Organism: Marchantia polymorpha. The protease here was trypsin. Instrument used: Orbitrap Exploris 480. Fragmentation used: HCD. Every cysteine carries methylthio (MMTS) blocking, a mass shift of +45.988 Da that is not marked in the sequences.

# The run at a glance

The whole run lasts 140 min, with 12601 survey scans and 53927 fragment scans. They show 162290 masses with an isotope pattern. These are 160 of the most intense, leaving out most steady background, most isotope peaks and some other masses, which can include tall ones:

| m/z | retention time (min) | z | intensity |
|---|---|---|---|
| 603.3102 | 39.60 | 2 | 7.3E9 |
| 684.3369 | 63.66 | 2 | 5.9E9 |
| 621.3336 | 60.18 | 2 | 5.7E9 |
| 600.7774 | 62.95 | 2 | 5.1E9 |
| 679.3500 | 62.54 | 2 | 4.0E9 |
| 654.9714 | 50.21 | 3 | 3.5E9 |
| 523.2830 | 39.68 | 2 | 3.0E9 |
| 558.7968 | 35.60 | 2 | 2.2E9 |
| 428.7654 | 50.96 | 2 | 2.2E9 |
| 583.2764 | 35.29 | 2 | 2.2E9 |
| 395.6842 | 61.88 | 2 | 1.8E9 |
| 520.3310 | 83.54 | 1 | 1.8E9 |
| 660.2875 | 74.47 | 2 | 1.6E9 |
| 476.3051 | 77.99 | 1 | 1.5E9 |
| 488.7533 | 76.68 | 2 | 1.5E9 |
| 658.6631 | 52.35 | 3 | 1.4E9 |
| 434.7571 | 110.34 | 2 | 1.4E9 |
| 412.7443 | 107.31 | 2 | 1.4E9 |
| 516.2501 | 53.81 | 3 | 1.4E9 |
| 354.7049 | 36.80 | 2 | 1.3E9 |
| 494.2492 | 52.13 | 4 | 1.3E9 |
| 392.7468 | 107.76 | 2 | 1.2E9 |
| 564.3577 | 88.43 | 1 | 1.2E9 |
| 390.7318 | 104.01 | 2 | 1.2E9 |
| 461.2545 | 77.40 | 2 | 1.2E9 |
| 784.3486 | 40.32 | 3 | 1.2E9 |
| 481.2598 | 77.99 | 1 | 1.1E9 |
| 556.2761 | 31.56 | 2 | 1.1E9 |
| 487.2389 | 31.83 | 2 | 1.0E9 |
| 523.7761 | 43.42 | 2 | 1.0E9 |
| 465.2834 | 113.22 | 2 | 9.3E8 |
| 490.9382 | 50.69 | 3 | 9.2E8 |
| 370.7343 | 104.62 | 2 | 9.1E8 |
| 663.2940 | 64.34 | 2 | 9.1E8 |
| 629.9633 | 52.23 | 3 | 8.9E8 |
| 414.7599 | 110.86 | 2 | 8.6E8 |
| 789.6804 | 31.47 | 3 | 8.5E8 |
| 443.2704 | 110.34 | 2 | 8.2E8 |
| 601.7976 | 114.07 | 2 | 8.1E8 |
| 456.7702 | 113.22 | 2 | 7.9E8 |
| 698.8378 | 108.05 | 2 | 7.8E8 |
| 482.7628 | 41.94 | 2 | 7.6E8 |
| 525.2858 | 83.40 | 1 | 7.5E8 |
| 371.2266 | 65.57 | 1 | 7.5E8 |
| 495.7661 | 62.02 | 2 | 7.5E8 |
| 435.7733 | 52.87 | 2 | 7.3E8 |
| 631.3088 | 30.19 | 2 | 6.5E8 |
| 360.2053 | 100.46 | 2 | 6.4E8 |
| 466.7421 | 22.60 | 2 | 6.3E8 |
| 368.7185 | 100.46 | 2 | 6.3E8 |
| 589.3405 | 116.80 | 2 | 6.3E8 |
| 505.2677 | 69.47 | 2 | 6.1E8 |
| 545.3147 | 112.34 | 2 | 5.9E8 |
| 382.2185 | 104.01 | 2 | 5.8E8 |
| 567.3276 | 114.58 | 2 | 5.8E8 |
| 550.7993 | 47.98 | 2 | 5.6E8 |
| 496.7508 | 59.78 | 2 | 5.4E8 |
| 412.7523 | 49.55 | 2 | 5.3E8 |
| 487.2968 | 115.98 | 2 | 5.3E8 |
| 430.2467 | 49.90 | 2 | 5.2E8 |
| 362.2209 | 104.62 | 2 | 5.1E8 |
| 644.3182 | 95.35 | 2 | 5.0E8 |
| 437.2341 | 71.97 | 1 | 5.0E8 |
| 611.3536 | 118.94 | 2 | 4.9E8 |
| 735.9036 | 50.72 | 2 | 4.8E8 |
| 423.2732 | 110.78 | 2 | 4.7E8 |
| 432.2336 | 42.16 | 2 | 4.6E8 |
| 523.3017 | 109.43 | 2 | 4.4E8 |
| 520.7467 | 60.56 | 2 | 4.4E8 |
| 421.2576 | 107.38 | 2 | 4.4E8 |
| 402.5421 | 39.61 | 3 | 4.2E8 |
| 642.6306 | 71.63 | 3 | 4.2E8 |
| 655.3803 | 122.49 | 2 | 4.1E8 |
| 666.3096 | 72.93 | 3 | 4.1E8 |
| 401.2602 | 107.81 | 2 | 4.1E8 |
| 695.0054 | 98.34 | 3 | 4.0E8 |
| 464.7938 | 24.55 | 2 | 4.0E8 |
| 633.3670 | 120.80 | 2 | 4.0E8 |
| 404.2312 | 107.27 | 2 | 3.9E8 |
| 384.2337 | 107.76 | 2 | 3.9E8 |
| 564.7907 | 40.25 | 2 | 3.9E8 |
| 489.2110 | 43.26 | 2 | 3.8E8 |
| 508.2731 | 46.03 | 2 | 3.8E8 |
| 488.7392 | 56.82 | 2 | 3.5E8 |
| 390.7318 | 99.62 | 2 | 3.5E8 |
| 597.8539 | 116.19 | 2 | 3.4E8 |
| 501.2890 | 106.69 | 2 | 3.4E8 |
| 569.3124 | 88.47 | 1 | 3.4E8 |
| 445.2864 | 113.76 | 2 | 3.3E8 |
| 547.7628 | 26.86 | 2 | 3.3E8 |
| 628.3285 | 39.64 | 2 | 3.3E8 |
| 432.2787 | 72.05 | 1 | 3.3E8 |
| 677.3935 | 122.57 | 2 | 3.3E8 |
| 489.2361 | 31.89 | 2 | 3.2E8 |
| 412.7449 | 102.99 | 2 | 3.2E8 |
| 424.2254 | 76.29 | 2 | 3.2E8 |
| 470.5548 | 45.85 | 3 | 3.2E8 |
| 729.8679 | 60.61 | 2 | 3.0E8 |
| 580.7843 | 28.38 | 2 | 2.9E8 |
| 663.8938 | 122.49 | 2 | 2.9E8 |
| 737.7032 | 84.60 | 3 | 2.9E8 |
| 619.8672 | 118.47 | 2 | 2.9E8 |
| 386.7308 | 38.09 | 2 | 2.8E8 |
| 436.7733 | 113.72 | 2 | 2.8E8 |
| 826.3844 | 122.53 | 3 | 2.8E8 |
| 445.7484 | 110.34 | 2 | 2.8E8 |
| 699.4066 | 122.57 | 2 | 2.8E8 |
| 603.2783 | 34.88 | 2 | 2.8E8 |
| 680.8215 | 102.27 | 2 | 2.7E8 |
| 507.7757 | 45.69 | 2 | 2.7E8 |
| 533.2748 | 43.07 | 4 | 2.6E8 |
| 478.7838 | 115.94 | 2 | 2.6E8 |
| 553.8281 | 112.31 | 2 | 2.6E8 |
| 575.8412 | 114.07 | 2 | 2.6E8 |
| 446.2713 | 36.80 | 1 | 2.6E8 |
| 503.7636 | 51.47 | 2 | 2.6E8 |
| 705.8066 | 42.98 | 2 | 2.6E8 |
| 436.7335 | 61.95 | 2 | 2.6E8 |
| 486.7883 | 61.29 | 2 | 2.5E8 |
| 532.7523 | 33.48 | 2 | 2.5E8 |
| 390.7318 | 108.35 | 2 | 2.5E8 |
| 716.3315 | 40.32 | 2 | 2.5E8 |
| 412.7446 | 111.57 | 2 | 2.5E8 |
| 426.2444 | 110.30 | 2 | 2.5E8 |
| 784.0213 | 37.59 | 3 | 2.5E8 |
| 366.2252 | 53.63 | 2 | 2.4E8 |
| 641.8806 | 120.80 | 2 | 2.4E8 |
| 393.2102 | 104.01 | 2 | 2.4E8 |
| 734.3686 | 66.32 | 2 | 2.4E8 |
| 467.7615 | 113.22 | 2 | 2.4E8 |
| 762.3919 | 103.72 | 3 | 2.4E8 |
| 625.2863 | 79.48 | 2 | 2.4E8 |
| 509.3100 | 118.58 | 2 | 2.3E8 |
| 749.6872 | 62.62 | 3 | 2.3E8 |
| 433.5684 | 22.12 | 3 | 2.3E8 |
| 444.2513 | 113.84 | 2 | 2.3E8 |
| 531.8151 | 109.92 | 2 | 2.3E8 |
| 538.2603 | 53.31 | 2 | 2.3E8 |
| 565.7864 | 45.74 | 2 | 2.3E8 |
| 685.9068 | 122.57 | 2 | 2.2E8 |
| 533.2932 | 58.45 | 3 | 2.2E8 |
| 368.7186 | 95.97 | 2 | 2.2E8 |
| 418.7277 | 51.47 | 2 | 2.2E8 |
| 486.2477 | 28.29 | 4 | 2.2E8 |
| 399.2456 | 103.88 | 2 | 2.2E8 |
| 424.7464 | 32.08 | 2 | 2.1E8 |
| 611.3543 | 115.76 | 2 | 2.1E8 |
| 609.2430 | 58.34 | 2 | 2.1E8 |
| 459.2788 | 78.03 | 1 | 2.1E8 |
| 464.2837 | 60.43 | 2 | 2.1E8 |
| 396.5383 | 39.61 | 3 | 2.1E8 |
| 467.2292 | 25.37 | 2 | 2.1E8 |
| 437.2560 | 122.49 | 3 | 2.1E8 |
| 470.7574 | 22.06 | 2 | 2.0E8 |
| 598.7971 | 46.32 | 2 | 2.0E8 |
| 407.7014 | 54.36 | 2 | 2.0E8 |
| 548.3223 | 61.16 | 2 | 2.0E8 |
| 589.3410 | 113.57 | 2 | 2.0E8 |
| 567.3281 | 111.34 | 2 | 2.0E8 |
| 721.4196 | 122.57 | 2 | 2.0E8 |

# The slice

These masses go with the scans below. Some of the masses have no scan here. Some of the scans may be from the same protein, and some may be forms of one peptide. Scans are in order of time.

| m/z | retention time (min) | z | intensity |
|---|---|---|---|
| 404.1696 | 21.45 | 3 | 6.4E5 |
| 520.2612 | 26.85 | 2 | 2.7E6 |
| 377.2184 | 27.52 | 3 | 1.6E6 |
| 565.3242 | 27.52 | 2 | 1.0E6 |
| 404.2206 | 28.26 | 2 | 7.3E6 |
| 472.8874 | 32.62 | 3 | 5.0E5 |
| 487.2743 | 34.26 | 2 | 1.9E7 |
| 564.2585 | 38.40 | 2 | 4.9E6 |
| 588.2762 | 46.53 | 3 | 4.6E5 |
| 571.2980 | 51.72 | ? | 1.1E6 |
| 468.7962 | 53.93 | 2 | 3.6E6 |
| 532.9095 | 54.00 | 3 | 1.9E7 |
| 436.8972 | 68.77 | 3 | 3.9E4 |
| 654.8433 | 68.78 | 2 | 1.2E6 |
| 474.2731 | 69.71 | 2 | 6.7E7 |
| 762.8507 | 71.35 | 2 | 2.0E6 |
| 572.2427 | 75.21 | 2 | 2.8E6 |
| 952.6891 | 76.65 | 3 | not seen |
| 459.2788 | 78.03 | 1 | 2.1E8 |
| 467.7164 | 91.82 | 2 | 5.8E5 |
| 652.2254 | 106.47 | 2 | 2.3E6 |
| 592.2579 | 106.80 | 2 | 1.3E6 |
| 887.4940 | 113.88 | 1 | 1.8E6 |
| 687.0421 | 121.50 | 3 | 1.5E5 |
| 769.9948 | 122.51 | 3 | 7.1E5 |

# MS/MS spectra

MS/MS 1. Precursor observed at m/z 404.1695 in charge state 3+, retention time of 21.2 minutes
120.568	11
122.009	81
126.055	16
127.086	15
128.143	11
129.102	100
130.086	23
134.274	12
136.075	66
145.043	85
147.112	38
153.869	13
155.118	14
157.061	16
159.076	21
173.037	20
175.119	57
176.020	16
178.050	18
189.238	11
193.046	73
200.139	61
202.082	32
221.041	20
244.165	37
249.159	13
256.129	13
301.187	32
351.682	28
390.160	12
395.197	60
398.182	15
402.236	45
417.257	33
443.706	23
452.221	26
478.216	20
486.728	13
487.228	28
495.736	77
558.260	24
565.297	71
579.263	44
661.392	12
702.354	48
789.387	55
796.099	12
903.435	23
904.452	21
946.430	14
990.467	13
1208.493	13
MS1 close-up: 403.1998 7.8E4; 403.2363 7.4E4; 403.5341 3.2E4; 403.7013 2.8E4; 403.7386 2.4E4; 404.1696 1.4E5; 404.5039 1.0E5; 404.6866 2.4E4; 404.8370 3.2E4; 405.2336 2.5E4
Call: CASNSHYTGPK 99%
Labelled peaks:
a1	122.009
y1-H2O	129.102
y1-NH3	130.086
immonium Y	136.075
y1	147.112
int AS	159.076
a2	193.046
int SN	202.082
b2	221.041
y2	244.165
int TGP	256.129
y3	301.187
y6++	351.682
y7++	395.197
y4	402.236
y8-NH3++	443.706
y8++	452.221
y9-H2O++	486.728
y9-NH3++	487.228
y9++	495.736
y5	565.297
y6	702.354
y7	789.387
y8	903.435
y9	990.467

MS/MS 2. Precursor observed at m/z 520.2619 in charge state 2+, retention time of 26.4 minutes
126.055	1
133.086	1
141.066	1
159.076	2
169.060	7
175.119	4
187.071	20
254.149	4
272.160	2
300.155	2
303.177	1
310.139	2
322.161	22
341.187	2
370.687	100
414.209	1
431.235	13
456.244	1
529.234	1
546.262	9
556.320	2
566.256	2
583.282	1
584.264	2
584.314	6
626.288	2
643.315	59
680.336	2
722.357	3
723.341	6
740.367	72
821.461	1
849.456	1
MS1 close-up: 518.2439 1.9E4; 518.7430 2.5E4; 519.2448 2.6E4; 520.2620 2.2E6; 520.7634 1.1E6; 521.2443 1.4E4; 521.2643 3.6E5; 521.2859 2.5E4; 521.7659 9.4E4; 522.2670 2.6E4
Call: EGIPPDQQR 99%
Labelled peaks:
a2	159.076
b2-H2O	169.060
y1	175.119
b2	187.071
a3	272.160
b3	300.155
y2	303.177
int PPD	310.139
y5++	322.161
y6++	370.687
y3-NH3	414.209
y3	431.235
y4-NH3	529.234
y4	546.262
int PPDQQ	566.256
y5-NH3	626.288
y5	643.315
y6-H2O	722.357
y6-NH3	723.341
y6	740.367

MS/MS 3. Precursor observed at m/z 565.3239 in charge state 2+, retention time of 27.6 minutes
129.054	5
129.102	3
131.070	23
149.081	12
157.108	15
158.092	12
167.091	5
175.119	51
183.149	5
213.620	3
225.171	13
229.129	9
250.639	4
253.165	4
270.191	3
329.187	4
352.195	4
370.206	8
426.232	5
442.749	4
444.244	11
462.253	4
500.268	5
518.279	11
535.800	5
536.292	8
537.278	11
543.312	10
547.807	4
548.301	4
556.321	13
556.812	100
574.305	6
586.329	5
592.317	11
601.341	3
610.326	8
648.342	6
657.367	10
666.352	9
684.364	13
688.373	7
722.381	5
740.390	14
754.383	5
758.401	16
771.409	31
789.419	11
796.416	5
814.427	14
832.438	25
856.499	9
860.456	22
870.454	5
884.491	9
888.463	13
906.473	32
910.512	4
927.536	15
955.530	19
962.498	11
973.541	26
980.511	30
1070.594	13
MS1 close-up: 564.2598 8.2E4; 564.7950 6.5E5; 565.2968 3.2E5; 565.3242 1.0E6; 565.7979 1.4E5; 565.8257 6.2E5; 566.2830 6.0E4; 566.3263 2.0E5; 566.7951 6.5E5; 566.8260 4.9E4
Call: RLATSGANLAR 99%
Labelled peaks:
y1-H2O	157.108
y1-NH3	158.092
y1	175.119
y2-NH3	229.129
b2-NH3	253.165
b2	270.191
b7++	329.187
int ANLA	370.206
b9++	442.749
p-H2O++	556.321
p-NH3++	556.812
b6	586.329
y6	601.341
b7	657.367
y7	688.373
b8-NH3	754.383
b8	771.409
y8	789.419
a9	856.499
y9	860.456
b9	884.491
a10	927.536
b10	955.530
y10	973.541

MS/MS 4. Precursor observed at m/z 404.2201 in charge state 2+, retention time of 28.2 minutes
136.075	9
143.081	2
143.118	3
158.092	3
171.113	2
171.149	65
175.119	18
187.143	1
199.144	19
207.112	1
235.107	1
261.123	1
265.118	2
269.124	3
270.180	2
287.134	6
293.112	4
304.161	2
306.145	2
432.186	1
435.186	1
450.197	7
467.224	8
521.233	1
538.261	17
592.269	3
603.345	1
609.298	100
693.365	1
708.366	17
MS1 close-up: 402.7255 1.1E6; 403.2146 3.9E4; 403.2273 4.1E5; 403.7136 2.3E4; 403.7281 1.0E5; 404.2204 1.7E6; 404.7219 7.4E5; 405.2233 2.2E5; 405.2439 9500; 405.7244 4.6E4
Call: VVAAYER 99%
Labelled peaks:
immonium Y	136.075
int AA	143.081
int VA-CO	143.118
y1-NH3	158.092
int VA	171.113
a2	171.149
y1	175.119
b2	199.144
int AY-CO	207.112
int AY	235.107
y4-NH3++	261.123
int YE-CO	265.118
b3	270.180
y2-NH3	287.134
int YE	293.112
y2	304.161
int AAY	306.145
int AAYE	435.186
y3-NH3	450.197
y3	467.224
y4-NH3	521.233
y4	538.261
y5-NH3	592.269
y5	609.298
y6	708.366

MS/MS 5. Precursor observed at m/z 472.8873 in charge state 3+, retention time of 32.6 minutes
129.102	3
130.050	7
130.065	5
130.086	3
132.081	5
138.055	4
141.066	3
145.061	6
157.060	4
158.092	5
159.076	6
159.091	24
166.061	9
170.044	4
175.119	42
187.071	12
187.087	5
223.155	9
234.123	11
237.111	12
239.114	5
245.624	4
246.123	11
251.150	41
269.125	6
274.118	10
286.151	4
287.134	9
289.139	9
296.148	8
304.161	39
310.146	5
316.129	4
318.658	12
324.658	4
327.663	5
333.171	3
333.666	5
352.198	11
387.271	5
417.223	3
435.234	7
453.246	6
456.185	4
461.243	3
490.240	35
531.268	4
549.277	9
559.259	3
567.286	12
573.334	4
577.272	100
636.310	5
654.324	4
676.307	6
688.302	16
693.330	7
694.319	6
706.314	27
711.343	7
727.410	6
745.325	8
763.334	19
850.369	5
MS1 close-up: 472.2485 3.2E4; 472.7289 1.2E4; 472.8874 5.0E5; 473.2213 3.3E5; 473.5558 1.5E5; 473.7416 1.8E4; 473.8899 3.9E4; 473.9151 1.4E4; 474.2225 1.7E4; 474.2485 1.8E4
Call: LHTTNSGESWER 99%
Labelled peaks:
int SG	145.061
y1-NH3	158.092
int GE-CO	159.076
immonium W	159.091
y1	175.119
int GE	187.071
a2	223.155
y3-NH3++	237.111
int HT	239.114
y3++	245.624
int SW-CO	246.123
b2	251.150
int SW	274.118
y2-H2O	286.151
y2-NH3	287.134
y4++	289.139
y2	304.161
int WE	316.129
b6-H2O++	318.658
b6++	327.663
b3	352.198
b4-H2O	435.234
b4	453.246
y3	490.240
b5-H2O	549.277
y4-H2O	559.259
b5	567.286
y4	577.272
b6-H2O	636.310
b6	654.324
y5-H2O	688.302
b7-H2O	693.330
b7-NH3	694.319
y5	706.314
b7	711.343
y6-H2O	745.325
y6	763.334
y7	850.369

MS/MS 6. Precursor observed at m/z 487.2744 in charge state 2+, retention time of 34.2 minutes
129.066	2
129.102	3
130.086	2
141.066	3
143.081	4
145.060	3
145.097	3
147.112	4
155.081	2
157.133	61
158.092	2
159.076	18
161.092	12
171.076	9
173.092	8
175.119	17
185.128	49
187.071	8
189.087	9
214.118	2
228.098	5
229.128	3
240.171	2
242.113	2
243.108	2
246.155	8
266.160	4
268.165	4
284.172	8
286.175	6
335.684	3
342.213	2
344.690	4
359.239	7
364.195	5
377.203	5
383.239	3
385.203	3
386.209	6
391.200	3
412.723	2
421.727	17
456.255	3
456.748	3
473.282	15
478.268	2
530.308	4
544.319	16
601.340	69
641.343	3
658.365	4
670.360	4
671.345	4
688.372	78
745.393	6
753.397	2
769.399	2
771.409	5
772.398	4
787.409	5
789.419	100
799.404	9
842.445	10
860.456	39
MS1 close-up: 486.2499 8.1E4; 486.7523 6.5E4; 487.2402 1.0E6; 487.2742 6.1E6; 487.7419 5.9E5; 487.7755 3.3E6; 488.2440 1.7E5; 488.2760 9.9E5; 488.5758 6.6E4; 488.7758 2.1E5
Relative to scan 3, the neutral mass is about 156.10 Da lighter. The peaks in common include that scan's y1, y6, y7, y8 and y9.
Call: LATSGANLAR 99%
Labelled peaks:
int GA	129.066
int SG	145.060
int AT-CO	145.097
int AT-H2O	155.081
a2	157.133
y1-NH3	158.092
int TS-CO	161.092
int TS-H2O	171.076
int AT	173.092
y1	175.119
b2	185.128
int TS	189.087
y2-NH3	229.128
int GAN	243.108
y2	246.155
b3-H2O	268.165
b3	286.175
y7-H2O++	335.684
y3-NH3	342.213
y7++	344.690
y3	359.239
y8-H2O++	386.209
y9-H2O++	421.727
y4-NH3	456.255
y4	473.282
p-H2O++	478.268
y5	544.319
y6	601.340
y7-H2O	670.360
y7-NH3	671.345
y7	688.372
y8-H2O	771.409
y8-NH3	772.398
y8	789.419
y9-H2O	842.445
y9	860.456
Looks chimeric with: DAEQFVHK, 2+, precursor 487.24. Ions: y1 147.112, b2 187.071, y2 284.172, y3 383.239, y4 530.308, y5 658.365, y6 787.409

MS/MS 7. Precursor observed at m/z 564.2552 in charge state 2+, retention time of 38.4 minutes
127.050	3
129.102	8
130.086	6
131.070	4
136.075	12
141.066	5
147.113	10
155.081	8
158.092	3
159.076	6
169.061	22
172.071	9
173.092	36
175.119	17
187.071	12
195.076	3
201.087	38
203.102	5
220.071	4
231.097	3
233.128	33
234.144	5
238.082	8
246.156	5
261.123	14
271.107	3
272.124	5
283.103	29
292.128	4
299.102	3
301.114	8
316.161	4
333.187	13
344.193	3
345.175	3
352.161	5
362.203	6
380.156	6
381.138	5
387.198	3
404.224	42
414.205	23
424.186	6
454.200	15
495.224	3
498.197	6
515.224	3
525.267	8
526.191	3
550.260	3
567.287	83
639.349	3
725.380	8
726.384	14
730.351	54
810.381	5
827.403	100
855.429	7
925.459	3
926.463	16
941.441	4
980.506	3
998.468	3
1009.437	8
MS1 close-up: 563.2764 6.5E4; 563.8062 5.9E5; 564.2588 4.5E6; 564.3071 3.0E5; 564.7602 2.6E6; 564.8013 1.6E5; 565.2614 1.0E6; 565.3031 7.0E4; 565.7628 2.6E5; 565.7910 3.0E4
Call: EGNPYYASAR 90%
Labelled peaks:
immonium Y	136.075
y1-NH3	158.092
a2	159.076
b2-H2O	169.061
int GN	172.071
y1	175.119
b2	187.071
int PY-CO	233.128
y2	246.156
int PY	261.123
b3-H2O	283.103
b3	301.114
y3-NH3	316.161
y3	333.187
b4-H2O	380.156
b4-NH3	381.138
y4-NH3	387.198
y4	404.224
y7++	414.205
int PYY	424.186
int PYYA	495.224
y5-NH3	550.260
y5	567.287
y6	730.351
y7-NH3	810.381
y7	827.403
y8	941.441
y9	998.468
Looks chimeric with: AEAESLYQSK, 2+, precursor 563.28. Ions: y1 147.113, b2 201.087, y2 234.144, b3 272.124, y3 362.203, y4 525.267, y6 725.380, y8 925.459

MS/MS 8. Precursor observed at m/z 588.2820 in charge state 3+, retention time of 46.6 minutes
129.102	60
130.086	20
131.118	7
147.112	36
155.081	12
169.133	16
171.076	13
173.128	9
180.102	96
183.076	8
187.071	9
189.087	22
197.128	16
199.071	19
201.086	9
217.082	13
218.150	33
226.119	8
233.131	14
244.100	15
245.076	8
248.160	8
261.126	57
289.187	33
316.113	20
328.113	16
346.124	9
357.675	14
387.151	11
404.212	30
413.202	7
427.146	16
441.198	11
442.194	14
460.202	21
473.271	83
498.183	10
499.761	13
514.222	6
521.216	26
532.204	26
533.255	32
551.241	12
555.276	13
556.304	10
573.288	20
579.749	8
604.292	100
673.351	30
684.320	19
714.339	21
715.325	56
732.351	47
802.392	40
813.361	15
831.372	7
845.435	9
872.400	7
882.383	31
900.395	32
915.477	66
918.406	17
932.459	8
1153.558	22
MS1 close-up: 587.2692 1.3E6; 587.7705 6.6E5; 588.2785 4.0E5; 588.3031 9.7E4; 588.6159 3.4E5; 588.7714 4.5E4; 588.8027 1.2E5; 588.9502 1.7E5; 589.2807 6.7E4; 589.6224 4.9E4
Call: ESELKDESLQAEDAAK 99%
Labelled peaks:
y1-H2O	129.102
y1-NH3	130.086
y1	147.112
int AE-H2O	183.076
int DA	187.071
a2	189.087
b2-H2O	199.071
int AE	201.086
b2	217.082
y2	218.150
int DE	245.076
y3	289.187
int AED	316.113
b3-H2O	328.113
b3	346.124
y7-H2O++	357.675
int AEDA	387.151
y4	404.212
b4-H2O	441.198
int KDES	460.202
y5	533.255
y6	604.292
b6-H2O	684.320
y7-H2O	714.339
y7-NH3	715.325
y7	732.351
b7-H2O	813.361
b7	831.372
y8	845.435
b8-H2O	900.395
b8	918.406
y9	932.459
Looks chimeric with: IM[+15.9949]IEAEPGATK, 2+, precursor 588.30. Ions: y2 248.160, b2 261.126, y5 473.271, y7 673.351, y8 802.392, y9 915.477

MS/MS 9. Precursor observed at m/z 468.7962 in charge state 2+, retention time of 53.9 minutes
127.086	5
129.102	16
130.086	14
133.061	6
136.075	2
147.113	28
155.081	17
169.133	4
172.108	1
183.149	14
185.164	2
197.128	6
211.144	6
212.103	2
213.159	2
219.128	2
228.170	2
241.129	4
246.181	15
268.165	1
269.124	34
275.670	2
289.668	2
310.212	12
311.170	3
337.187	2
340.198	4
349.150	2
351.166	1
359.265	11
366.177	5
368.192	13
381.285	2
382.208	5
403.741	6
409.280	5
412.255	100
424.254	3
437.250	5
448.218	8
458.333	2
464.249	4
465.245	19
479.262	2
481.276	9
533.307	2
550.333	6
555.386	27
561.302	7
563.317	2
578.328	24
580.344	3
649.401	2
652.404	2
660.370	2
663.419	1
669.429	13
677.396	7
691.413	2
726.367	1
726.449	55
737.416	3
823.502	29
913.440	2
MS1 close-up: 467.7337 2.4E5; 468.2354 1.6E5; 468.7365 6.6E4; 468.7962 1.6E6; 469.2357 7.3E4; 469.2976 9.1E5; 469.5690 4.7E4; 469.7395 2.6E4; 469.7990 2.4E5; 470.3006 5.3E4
Call: LPGNPVIVK 99%
Labelled peaks:
int PG-CO	127.086
y1-H2O	129.102
y1-NH3	130.086
y1	147.113
int PG	155.081
int PV-CO	169.133
a2	183.149
int VI-CO	185.164
int PV	197.128
b2	211.144
int NP	212.103
int VI	213.159
y2-H2O	228.170
y2	246.181
b3	268.165
int PGN	269.124
int PVI	310.212
int NPV	311.170
y3	359.265
int PGNP	366.177
int GNPV	368.192
b4	382.208
y8-NH3++	403.741
int PVIV	409.280
y8++	412.255
int NPVI	424.254
y4	458.333
int PGNPV	465.245
b5	479.262
a6	550.333
y5	555.386
b6-NH3	561.302
b6	578.328
y6-NH3	652.404
a7	663.419
y6	669.429
b7	691.413
y7	726.449
y8	823.502

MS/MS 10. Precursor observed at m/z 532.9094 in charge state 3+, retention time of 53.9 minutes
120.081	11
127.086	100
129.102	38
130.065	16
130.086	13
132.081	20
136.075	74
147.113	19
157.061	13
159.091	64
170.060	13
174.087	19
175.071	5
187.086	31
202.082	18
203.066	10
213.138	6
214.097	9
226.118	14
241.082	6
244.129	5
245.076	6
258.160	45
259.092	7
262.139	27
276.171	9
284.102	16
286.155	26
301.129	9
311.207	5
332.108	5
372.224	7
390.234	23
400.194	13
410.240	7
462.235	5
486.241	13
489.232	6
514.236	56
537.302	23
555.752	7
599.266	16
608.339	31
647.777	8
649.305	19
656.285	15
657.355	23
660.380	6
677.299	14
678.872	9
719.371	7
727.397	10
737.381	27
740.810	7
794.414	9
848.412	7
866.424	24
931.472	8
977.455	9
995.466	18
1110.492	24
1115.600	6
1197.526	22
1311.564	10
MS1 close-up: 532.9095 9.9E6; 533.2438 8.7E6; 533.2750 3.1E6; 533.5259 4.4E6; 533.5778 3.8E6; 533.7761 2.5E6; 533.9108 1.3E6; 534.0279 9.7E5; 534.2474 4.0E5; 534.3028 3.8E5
Call: VWNSDEEEAFKDK 99%
Labelled peaks:
immonium F	120.081
y1-H2O	129.102
y1-NH3	130.086
y1	147.113
immonium W	159.091
int NS-CO	174.087
int SD-CO	175.071
int NS	202.082
int SD	203.066
int EE-H2O	241.082
y2-H2O	244.129
int DE	245.076
a2	258.160
int EE	259.092
y2	262.139
int FK	276.171
b2	286.155
int WN	301.129
int SDE	332.108
y3-H2O	372.224
y3	390.234
b3	400.194
int AFKD	462.235
y8-H2O++	489.232
y4	537.302
y9++	555.752
y10++	599.266
y5	608.339
y11-NH3++	647.777
y11++	656.285
y6-H2O	719.371
y6	737.381
y12-NH3++	740.810
y7-H2O	848.412
y7	866.424
y8-H2O	977.455
y8	995.466
y9	1110.492
y10	1197.526
y11	1311.564
Looks chimeric with: RDQNYPGAIAIHHPNVAEK, 4+, precursor 533.28. Ions: b4 514.236, y6 657.355, b5 677.299, y7 794.414, y8 931.472, y10 1115.600

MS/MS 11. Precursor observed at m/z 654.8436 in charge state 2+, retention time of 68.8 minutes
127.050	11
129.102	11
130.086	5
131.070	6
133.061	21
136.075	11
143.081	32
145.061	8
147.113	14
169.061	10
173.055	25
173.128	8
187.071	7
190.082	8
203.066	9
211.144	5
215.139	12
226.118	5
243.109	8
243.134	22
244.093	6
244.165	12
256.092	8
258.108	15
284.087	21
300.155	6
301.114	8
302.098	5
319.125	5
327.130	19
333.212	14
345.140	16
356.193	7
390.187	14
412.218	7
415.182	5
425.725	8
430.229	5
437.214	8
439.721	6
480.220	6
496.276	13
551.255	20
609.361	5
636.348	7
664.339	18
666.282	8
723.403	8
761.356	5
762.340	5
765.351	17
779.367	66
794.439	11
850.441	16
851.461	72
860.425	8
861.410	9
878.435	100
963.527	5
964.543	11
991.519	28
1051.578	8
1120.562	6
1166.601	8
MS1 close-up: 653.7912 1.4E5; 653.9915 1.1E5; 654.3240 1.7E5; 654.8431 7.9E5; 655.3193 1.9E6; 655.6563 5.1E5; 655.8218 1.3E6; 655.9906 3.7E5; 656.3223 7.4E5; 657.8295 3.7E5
Call: AADSIGANLYSVK 99%
Labelled peaks:
y1-H2O	129.102
y1-NH3	130.086
immonium Y	136.075
b2	143.081
y1	147.113
int GAN	243.109
b3	258.108
b4-H2O	327.130
y3	333.212
b4	345.140
int IGAN	356.193
y4	496.276
y5	609.361
y6	723.403
y7	794.439
y8	851.461
y9	964.543
y10	1051.578
y11	1166.601

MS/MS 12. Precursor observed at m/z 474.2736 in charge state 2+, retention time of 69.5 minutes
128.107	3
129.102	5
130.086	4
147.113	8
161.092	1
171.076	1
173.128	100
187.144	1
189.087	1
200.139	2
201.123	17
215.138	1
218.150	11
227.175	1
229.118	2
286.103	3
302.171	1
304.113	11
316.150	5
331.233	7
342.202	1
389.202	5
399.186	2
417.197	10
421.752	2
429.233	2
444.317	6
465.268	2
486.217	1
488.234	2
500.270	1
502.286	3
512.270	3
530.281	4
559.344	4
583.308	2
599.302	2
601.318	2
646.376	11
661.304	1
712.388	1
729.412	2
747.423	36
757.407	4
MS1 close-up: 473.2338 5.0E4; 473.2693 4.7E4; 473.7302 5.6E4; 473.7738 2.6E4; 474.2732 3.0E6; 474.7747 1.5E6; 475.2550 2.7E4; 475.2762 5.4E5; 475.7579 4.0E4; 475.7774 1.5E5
Call: SLTSDLLAK 99%
Labelled peaks:
y1-H2O	129.102
y1-NH3	130.086
y1	147.113
int TS-CO	161.092
int TS-H2O	171.076
a2	173.128
int LT-CO	187.144
int TS	189.087
y2-H2O	200.139
b2	201.123
int LT	215.138
y2	218.150
int LL	227.175
int DL	229.118
int TSD-H2O	286.103
b3	302.171
int TSD	304.113
int SDL	316.150
y3	331.233
int DLL	342.202
b4	389.202
int LTSD	417.197
y8-H2O++	421.752
int SDLL	429.233
y4	444.317
p-H2O++	465.268
b5-H2O	486.217
y5	559.344
b6-H2O	599.302
y6	646.376
b7-H2O	712.388
y7-H2O	729.412
y7	747.423

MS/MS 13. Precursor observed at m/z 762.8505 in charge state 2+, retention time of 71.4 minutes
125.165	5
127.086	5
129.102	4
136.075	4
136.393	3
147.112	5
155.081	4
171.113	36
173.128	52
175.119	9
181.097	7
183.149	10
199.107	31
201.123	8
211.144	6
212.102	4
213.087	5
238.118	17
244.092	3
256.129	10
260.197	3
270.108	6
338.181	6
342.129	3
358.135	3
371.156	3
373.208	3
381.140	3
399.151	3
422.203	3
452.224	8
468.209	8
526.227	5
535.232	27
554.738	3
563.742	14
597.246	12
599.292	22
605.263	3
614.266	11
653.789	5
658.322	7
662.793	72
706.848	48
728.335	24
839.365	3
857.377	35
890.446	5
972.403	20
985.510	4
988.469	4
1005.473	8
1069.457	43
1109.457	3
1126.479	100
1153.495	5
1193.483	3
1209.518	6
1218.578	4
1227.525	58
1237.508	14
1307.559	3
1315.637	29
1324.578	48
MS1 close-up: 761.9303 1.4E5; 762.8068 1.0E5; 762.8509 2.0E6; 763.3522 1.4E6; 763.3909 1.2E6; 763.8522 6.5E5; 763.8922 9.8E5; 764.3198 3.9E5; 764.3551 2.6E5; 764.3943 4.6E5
Call: SIPTGPDEEFNYR 99%
Labelled peaks:
int GP-CO	127.086
immonium Y	136.075
int GP	155.081
int PT-CO	171.113
a2	173.128
y1	175.119
int PT-H2O	181.097
int PT	199.107
b2	201.123
int PD	213.087
int PTG-H2O	238.118
int PTG	256.129
int GPD	270.108
y2	338.181
int PDE	342.129
int TGPD	371.156
int GPDE	399.151
y3	452.224
int PTGPD	468.209
y8-H2O++	526.227
y8++	535.232
y9-H2O++	554.738
y9++	563.742
y4	599.292
y10-H2O++	605.263
y10++	614.266
y11-H2O++	653.789
y11++	662.793
y5	728.335
y6-H2O	839.365
y6	857.377
y7	972.403
y8	1069.457
y9-NH3	1109.457
y9	1126.479
y10-H2O	1209.518
y10	1227.525
y11-NH3	1307.559
y11	1324.578
Looks chimeric with: LPPNVDSGVEEELK, 2+, precursor 763.39. Ions: y1 147.112, b2 211.144, y2 260.197, y8 890.446, y9 1005.473, y11 1218.578, y12 1315.637

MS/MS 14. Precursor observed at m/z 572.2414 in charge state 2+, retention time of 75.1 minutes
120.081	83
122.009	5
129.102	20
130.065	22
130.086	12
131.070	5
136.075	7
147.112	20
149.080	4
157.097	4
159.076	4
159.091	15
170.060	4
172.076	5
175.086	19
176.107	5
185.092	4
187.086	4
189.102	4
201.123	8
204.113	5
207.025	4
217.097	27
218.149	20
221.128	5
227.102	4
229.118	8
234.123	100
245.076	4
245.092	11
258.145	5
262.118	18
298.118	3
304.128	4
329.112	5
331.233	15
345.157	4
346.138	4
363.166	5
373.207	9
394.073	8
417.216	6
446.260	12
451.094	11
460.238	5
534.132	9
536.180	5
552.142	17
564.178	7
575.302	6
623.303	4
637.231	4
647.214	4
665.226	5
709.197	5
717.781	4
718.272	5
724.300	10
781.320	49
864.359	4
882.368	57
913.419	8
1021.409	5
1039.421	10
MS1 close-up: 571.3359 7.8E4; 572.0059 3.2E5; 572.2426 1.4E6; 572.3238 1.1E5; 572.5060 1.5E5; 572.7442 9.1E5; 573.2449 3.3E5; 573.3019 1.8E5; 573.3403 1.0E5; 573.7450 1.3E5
Call: NFTGCEDLAK 99%
Labelled peaks:
immonium F	120.081
y1-H2O	129.102
y1-NH3	130.086
y1	147.112
int TG	159.076
y2-NH3	201.123
int GC	207.025
y2	218.149
int DL	229.118
a2	234.123
int ED	245.076
b2-NH3	245.092
b2	262.118
y3	331.233
b3-H2O	345.157
b3-NH3	346.138
b3	363.166
int CED	394.073
y4	446.260
int GCED	451.094
y5	575.302
y6	724.300
y7	781.320
y8-H2O	864.359
y8	882.368

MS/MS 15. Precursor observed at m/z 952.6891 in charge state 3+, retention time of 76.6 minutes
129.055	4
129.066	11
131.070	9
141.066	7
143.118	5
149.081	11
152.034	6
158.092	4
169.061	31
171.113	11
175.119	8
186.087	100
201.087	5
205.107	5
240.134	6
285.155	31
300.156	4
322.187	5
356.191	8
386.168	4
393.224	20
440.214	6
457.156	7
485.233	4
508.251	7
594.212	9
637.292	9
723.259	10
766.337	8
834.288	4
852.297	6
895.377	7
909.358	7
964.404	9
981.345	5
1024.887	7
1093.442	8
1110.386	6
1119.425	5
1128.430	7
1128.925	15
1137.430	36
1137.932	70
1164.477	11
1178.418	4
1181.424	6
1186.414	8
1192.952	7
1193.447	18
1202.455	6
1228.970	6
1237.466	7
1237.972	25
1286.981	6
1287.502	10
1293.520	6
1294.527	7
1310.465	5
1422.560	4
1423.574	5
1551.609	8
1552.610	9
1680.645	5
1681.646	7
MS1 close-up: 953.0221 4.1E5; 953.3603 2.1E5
Call: GQVAEPEDDHEEEEAES[+79.9663]EEEDAFR 98%
Labelled peaks:
int VA-CO	143.118
a2	158.092
b2-NH3	169.061
int VA	171.113
y1	175.119
b2	186.087
int AE	201.087
b3	285.155
int VAE	300.156
y2	322.187
b4	356.191
y3	393.224
int PEDD	457.156
b5	485.233
y4	508.251
int PEDDH	594.212
y5	637.292
int PEDDHE	723.259
y6	766.337
y7	895.377
y15-H3PO4++	909.358
y8-H3PO4	964.404
b17++	981.345
y9-H3PO4	1093.442
b19++	1110.386
y19-H3PO4++	1137.430
y19-H3PO4++ isotope	1137.932
y10-H3PO4	1164.477
y19++	1186.414
y21-H3PO4++	1237.466
y11-H3PO4	1293.520
y11-H3PO4 isotope	1294.527
y12-H3PO4	1422.560
y12-H3PO4 isotope	1423.574
y13-H3PO4	1551.609
y13-H3PO4 isotope	1552.610
y14-H3PO4	1680.645
y14-H3PO4 isotope	1681.646

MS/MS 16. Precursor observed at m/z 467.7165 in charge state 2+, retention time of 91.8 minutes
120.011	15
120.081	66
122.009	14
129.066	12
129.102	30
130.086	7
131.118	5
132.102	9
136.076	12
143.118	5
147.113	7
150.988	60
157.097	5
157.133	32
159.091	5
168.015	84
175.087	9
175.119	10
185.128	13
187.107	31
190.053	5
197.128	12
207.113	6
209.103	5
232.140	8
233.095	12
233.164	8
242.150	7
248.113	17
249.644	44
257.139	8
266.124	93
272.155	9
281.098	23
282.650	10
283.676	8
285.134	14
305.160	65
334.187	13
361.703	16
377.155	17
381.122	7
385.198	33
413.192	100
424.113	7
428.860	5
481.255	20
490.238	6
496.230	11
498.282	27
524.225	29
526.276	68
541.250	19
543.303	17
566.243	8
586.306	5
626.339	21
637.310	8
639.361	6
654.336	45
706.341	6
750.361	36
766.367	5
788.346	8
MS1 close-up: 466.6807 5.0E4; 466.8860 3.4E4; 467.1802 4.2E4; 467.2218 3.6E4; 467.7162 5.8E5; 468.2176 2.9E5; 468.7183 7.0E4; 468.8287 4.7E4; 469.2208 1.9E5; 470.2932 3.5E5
Call: GAHFIQLC 99%
Labelled peaks:
immonium F	120.081
b2	129.066
y1	168.015
b3-H2O	248.113
b3	266.124
y2	281.098
a4	385.198
b4	413.192
a5	498.282
b5	526.276
a6	626.339
b6-NH3	637.310
b6	654.336

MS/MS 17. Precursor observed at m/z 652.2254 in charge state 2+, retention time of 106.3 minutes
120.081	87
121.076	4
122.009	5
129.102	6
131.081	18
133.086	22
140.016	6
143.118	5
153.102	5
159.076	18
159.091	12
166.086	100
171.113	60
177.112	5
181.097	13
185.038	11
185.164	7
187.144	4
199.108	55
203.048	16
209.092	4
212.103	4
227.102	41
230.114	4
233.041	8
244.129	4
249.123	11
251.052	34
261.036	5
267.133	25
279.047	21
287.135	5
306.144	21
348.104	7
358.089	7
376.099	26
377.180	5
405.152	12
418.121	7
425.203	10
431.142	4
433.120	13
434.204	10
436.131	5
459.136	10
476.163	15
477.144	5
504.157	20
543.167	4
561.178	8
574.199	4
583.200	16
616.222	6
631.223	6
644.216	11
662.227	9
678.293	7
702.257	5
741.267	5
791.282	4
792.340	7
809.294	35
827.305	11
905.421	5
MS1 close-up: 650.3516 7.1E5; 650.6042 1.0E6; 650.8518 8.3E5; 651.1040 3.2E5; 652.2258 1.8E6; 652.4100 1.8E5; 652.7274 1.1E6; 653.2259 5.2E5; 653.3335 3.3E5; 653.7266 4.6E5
Call: ECPTPECGAGTF 99%
Labelled peaks:
immonium F	120.081
int GT-CO	131.081
int GT	159.076
y1	166.086
int PT-CO	171.113
int PT-H2O	181.097
int PT	199.108
int PE-H2O	209.092
int AGT-H2O	212.103
int PE	227.102
int AGT	230.114
y2-H2O	249.123
a2	251.052
b2-H2O	261.036
y2	267.133
b2	279.047
int GAGT	287.135
y3-H2O	306.144
a3	348.104
b3-H2O	358.089
b3	376.099
y4-H2O	377.180
int PTPE	425.203
int PECG	433.120
y5-H2O	434.204
b4-H2O	459.136
b4	477.144
int PECGA	504.157
int PECGAG	561.178
b5	574.199
y6-H2O	583.200
int PTPECG	631.223
y8-H2O	809.294
y8	827.305

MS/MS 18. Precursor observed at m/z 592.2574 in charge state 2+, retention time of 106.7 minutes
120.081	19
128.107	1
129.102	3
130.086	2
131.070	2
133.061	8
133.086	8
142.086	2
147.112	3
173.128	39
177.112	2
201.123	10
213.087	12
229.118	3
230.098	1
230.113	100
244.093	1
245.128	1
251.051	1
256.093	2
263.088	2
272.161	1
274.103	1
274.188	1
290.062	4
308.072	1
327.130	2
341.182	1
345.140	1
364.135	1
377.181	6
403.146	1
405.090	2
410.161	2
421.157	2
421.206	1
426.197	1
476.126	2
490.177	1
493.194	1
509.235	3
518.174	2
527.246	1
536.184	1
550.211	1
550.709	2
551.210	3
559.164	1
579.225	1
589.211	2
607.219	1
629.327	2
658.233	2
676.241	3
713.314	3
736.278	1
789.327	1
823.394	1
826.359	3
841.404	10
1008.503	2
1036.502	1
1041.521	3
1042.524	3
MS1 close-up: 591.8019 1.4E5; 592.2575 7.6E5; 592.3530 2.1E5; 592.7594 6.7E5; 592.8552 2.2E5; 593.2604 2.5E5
Call: TVADGTCLFPN 99%
Labelled peaks:
immonium F	120.081
y1	133.061
a2	173.128
b2	201.123
y2-NH3	213.087
y2	230.113
int ADG	244.093
int FP	245.128
int TC	251.051
int DGT-H2O	256.093
int CL	263.088
b3	272.161
int DGT	274.103
int GTC-H2O	290.062
int GTC	308.072
int ADGT	345.140
int TCL	364.135
y3	377.181
int GTCL	421.157
b5-H2O	426.197
b6-H2O	527.246
b7-H2O	676.241
b8-H2O	789.327

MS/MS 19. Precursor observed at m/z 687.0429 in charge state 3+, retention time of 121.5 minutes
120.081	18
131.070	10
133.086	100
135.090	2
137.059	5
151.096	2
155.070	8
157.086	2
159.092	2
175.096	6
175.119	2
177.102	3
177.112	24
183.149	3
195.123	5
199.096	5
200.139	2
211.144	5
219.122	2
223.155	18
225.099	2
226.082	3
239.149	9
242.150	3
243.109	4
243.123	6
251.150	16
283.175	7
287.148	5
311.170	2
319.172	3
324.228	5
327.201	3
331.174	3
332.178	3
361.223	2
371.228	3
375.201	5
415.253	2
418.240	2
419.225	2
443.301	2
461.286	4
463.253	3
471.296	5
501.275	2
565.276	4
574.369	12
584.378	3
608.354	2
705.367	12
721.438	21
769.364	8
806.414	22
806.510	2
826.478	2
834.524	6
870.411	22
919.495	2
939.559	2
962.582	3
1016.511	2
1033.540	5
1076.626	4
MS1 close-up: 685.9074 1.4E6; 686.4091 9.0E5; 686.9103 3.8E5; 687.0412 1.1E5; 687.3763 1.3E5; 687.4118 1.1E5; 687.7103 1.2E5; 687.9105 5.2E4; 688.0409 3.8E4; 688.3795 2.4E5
Call: HIPLIFLQNITGFM[+15.9949]VGSR 99%
Labelled peaks:
immonium F	120.081
y1	175.119
a2	223.155
b2	251.150
y3	319.172
int IPL	324.228
b6++	361.223
y4	418.240
int ITGF	419.225
b4	461.286
int PLIF	471.296
y5-CH4SO	501.275
y5	565.276
b5	574.369
int PLIFL	584.378
y7-CH4SO	705.367
b6	721.438
y7	769.364
y8-CH4SO	806.414
b7	834.524
y8	870.411
y9-CH4SO	919.495
b8	962.582
y10-CH4SO	1033.540
b9	1076.626

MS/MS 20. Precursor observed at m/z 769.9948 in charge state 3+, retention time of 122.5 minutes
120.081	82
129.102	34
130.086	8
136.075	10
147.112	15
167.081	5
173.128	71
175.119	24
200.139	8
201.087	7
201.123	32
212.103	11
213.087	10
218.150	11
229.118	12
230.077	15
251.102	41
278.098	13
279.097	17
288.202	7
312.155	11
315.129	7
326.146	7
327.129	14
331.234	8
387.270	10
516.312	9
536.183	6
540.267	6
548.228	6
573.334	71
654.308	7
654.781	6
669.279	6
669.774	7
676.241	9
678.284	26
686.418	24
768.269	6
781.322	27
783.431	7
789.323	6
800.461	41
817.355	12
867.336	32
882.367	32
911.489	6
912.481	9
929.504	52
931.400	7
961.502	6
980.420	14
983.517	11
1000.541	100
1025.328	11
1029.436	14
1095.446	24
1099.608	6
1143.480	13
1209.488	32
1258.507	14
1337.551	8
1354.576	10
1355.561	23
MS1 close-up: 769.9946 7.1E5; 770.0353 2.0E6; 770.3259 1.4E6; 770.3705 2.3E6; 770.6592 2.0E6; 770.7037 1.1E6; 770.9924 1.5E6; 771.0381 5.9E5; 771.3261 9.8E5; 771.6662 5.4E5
Relative to scan 14, the neutral mass is about 1164.49 Da heavier. The peaks in common include scan 14's y1, y2, y3, y7 and y8.
Call: TVADGTCLFPNNFTGCEDLAK 90%
Labelled peaks:
immonium F	120.081
y1-H2O	129.102
y1-NH3	130.086
y1	147.112
a2	173.128
y2-H2O	200.139
b2	201.123
y2	218.150
int PNN	326.146
y3	331.234
y12-NH3++	669.279
b7-H2O	676.241
y7	781.322
b8-H2O	789.323
y8	882.367
y9	1029.436
y20-NH3++	1095.446
y10	1143.480
y12-NH3	1337.551
y12	1354.576

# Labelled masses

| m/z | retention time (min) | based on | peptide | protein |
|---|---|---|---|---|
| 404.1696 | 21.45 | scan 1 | CASNSHYTGPK | Photosystem I reaction center subunit N, chloroplastic (A0A176W4N1) |
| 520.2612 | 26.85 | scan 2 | EGIPPDQQR | Ubiquitin-like domain-containing protein (A0A176W5N6) |
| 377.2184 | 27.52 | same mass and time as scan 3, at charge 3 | RLATSGANLAR | Photosystem I reaction center subunit N, chloroplastic (A0A176W4N1) |
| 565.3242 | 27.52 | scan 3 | RLATSGANLAR | Photosystem I reaction center subunit N, chloroplastic (A0A176W4N1) |
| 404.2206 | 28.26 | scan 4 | VVAAYER | methylcrotonoyl-CoA carboxylase (A0AAF6BZM1) |
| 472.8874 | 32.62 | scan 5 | LHTTNSGESWER | Photosynthesis system II assembly factor Ycf48/Hcf136-like domain-containing protein (A0A176WI58) |
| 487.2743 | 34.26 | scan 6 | LATSGANLAR | Photosystem I reaction center subunit N, chloroplastic (A0A176W4N1) |
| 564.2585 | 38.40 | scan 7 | EGNPYYASAR | methylcrotonoyl-CoA carboxylase (A0AAF6BZM1) |
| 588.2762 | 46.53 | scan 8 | ESELKDESLQAEDAAK | Homeobox domain-containing protein (A0A176VF77) |
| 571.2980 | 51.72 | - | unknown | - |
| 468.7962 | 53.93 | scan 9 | LPGNPVIVK | Photosynthesis system II assembly factor Ycf48/Hcf136-like domain-containing protein (A0A176WI58) |
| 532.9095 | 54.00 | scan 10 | VWNSDEEEAFKDK | methylcrotonoyl-CoA carboxylase (A0AAF6BZM1) |
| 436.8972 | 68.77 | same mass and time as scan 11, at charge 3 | AADSIGANLYSVK | Photosynthesis system II assembly factor Ycf48/Hcf136-like domain-containing protein (A0A176WI58) |
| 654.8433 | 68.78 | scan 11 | AADSIGANLYSVK | Photosynthesis system II assembly factor Ycf48/Hcf136-like domain-containing protein (A0A176WI58) |
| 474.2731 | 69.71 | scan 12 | SLTSDLLAK | Photosystem I reaction center subunit N, chloroplastic (A0A176W4N1) |
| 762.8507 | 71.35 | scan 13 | SIPTGPDEEFNYR | Photosynthesis system II assembly factor Ycf48/Hcf136-like domain-containing protein (A0A176WI58) |
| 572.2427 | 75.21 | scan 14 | NFTGCEDLAK | Photosystem I reaction center subunit N, chloroplastic (A0A176W4N1) |
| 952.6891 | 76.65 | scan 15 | GQVAEPEDDHEEEEAES[+79.9663]EEEDAFR | Homeobox domain-containing protein (A0A176VF77) |
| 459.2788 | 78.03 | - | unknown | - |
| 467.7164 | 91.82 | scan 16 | GAHFIQLC | methylcrotonoyl-CoA carboxylase (A0AAF6BZM1) |
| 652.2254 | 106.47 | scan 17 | ECPTPECGAGTF | Ubiquitin-like domain-containing protein (A0A176W5N6) |
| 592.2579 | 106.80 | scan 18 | TVADGTCLFPN | Photosystem I reaction center subunit N, chloroplastic (A0A176W4N1) |
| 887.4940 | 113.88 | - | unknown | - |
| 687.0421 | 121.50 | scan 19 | HIPLIFLQNITGFM[+15.9949]VGSR | methylcrotonoyl-CoA carboxylase (A0AAF6BZM1) |
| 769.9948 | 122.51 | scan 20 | TVADGTCLFPNNFTGCEDLAK | Photosystem I reaction center subunit N, chloroplastic (A0A176W4N1) |

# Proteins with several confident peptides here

- Scans 1, 3, 6, 12, 14, 18 and 20: 7 peptides of Photosystem I reaction center subunit N, chloroplastic (AXG93_2779s1190, A0A176W4N1). These scans cover residues 79-87, 99-109, 112-132 and 155-165 of its 165 residues.
- Scans 2 and 17: 2 peptides of Ubiquitin-like domain-containing protein (AXG93_1881s1230, A0A176W5N6). These scans cover residues 34-42 and 120-131 of its 156 residues.
- Scans 4, 7, 10, 16 and 19: 5 peptides of methylcrotonoyl-CoA carboxylase (Mp_7g14650, A0AAF6BZM1). These scans cover residues 512-519, 523-540 and 624-653 of its 691 residues.
- Scans 5, 9, 11 and 13: 4 peptides of Photosynthesis system II assembly factor Ycf48/Hcf136-like domain-containing protein (AXG93_2278s1110, A0A176WI58). These scans cover residues 167-179, 200-211, 218-226 and 403-415 of its 436 residues.
- Scans 8 and 15: 2 peptides of Homeobox domain-containing protein (AXG93_1923s1410, A0A176VF77). These scans cover residues 1147-1162 and 1918-1941 of its 2073 residues.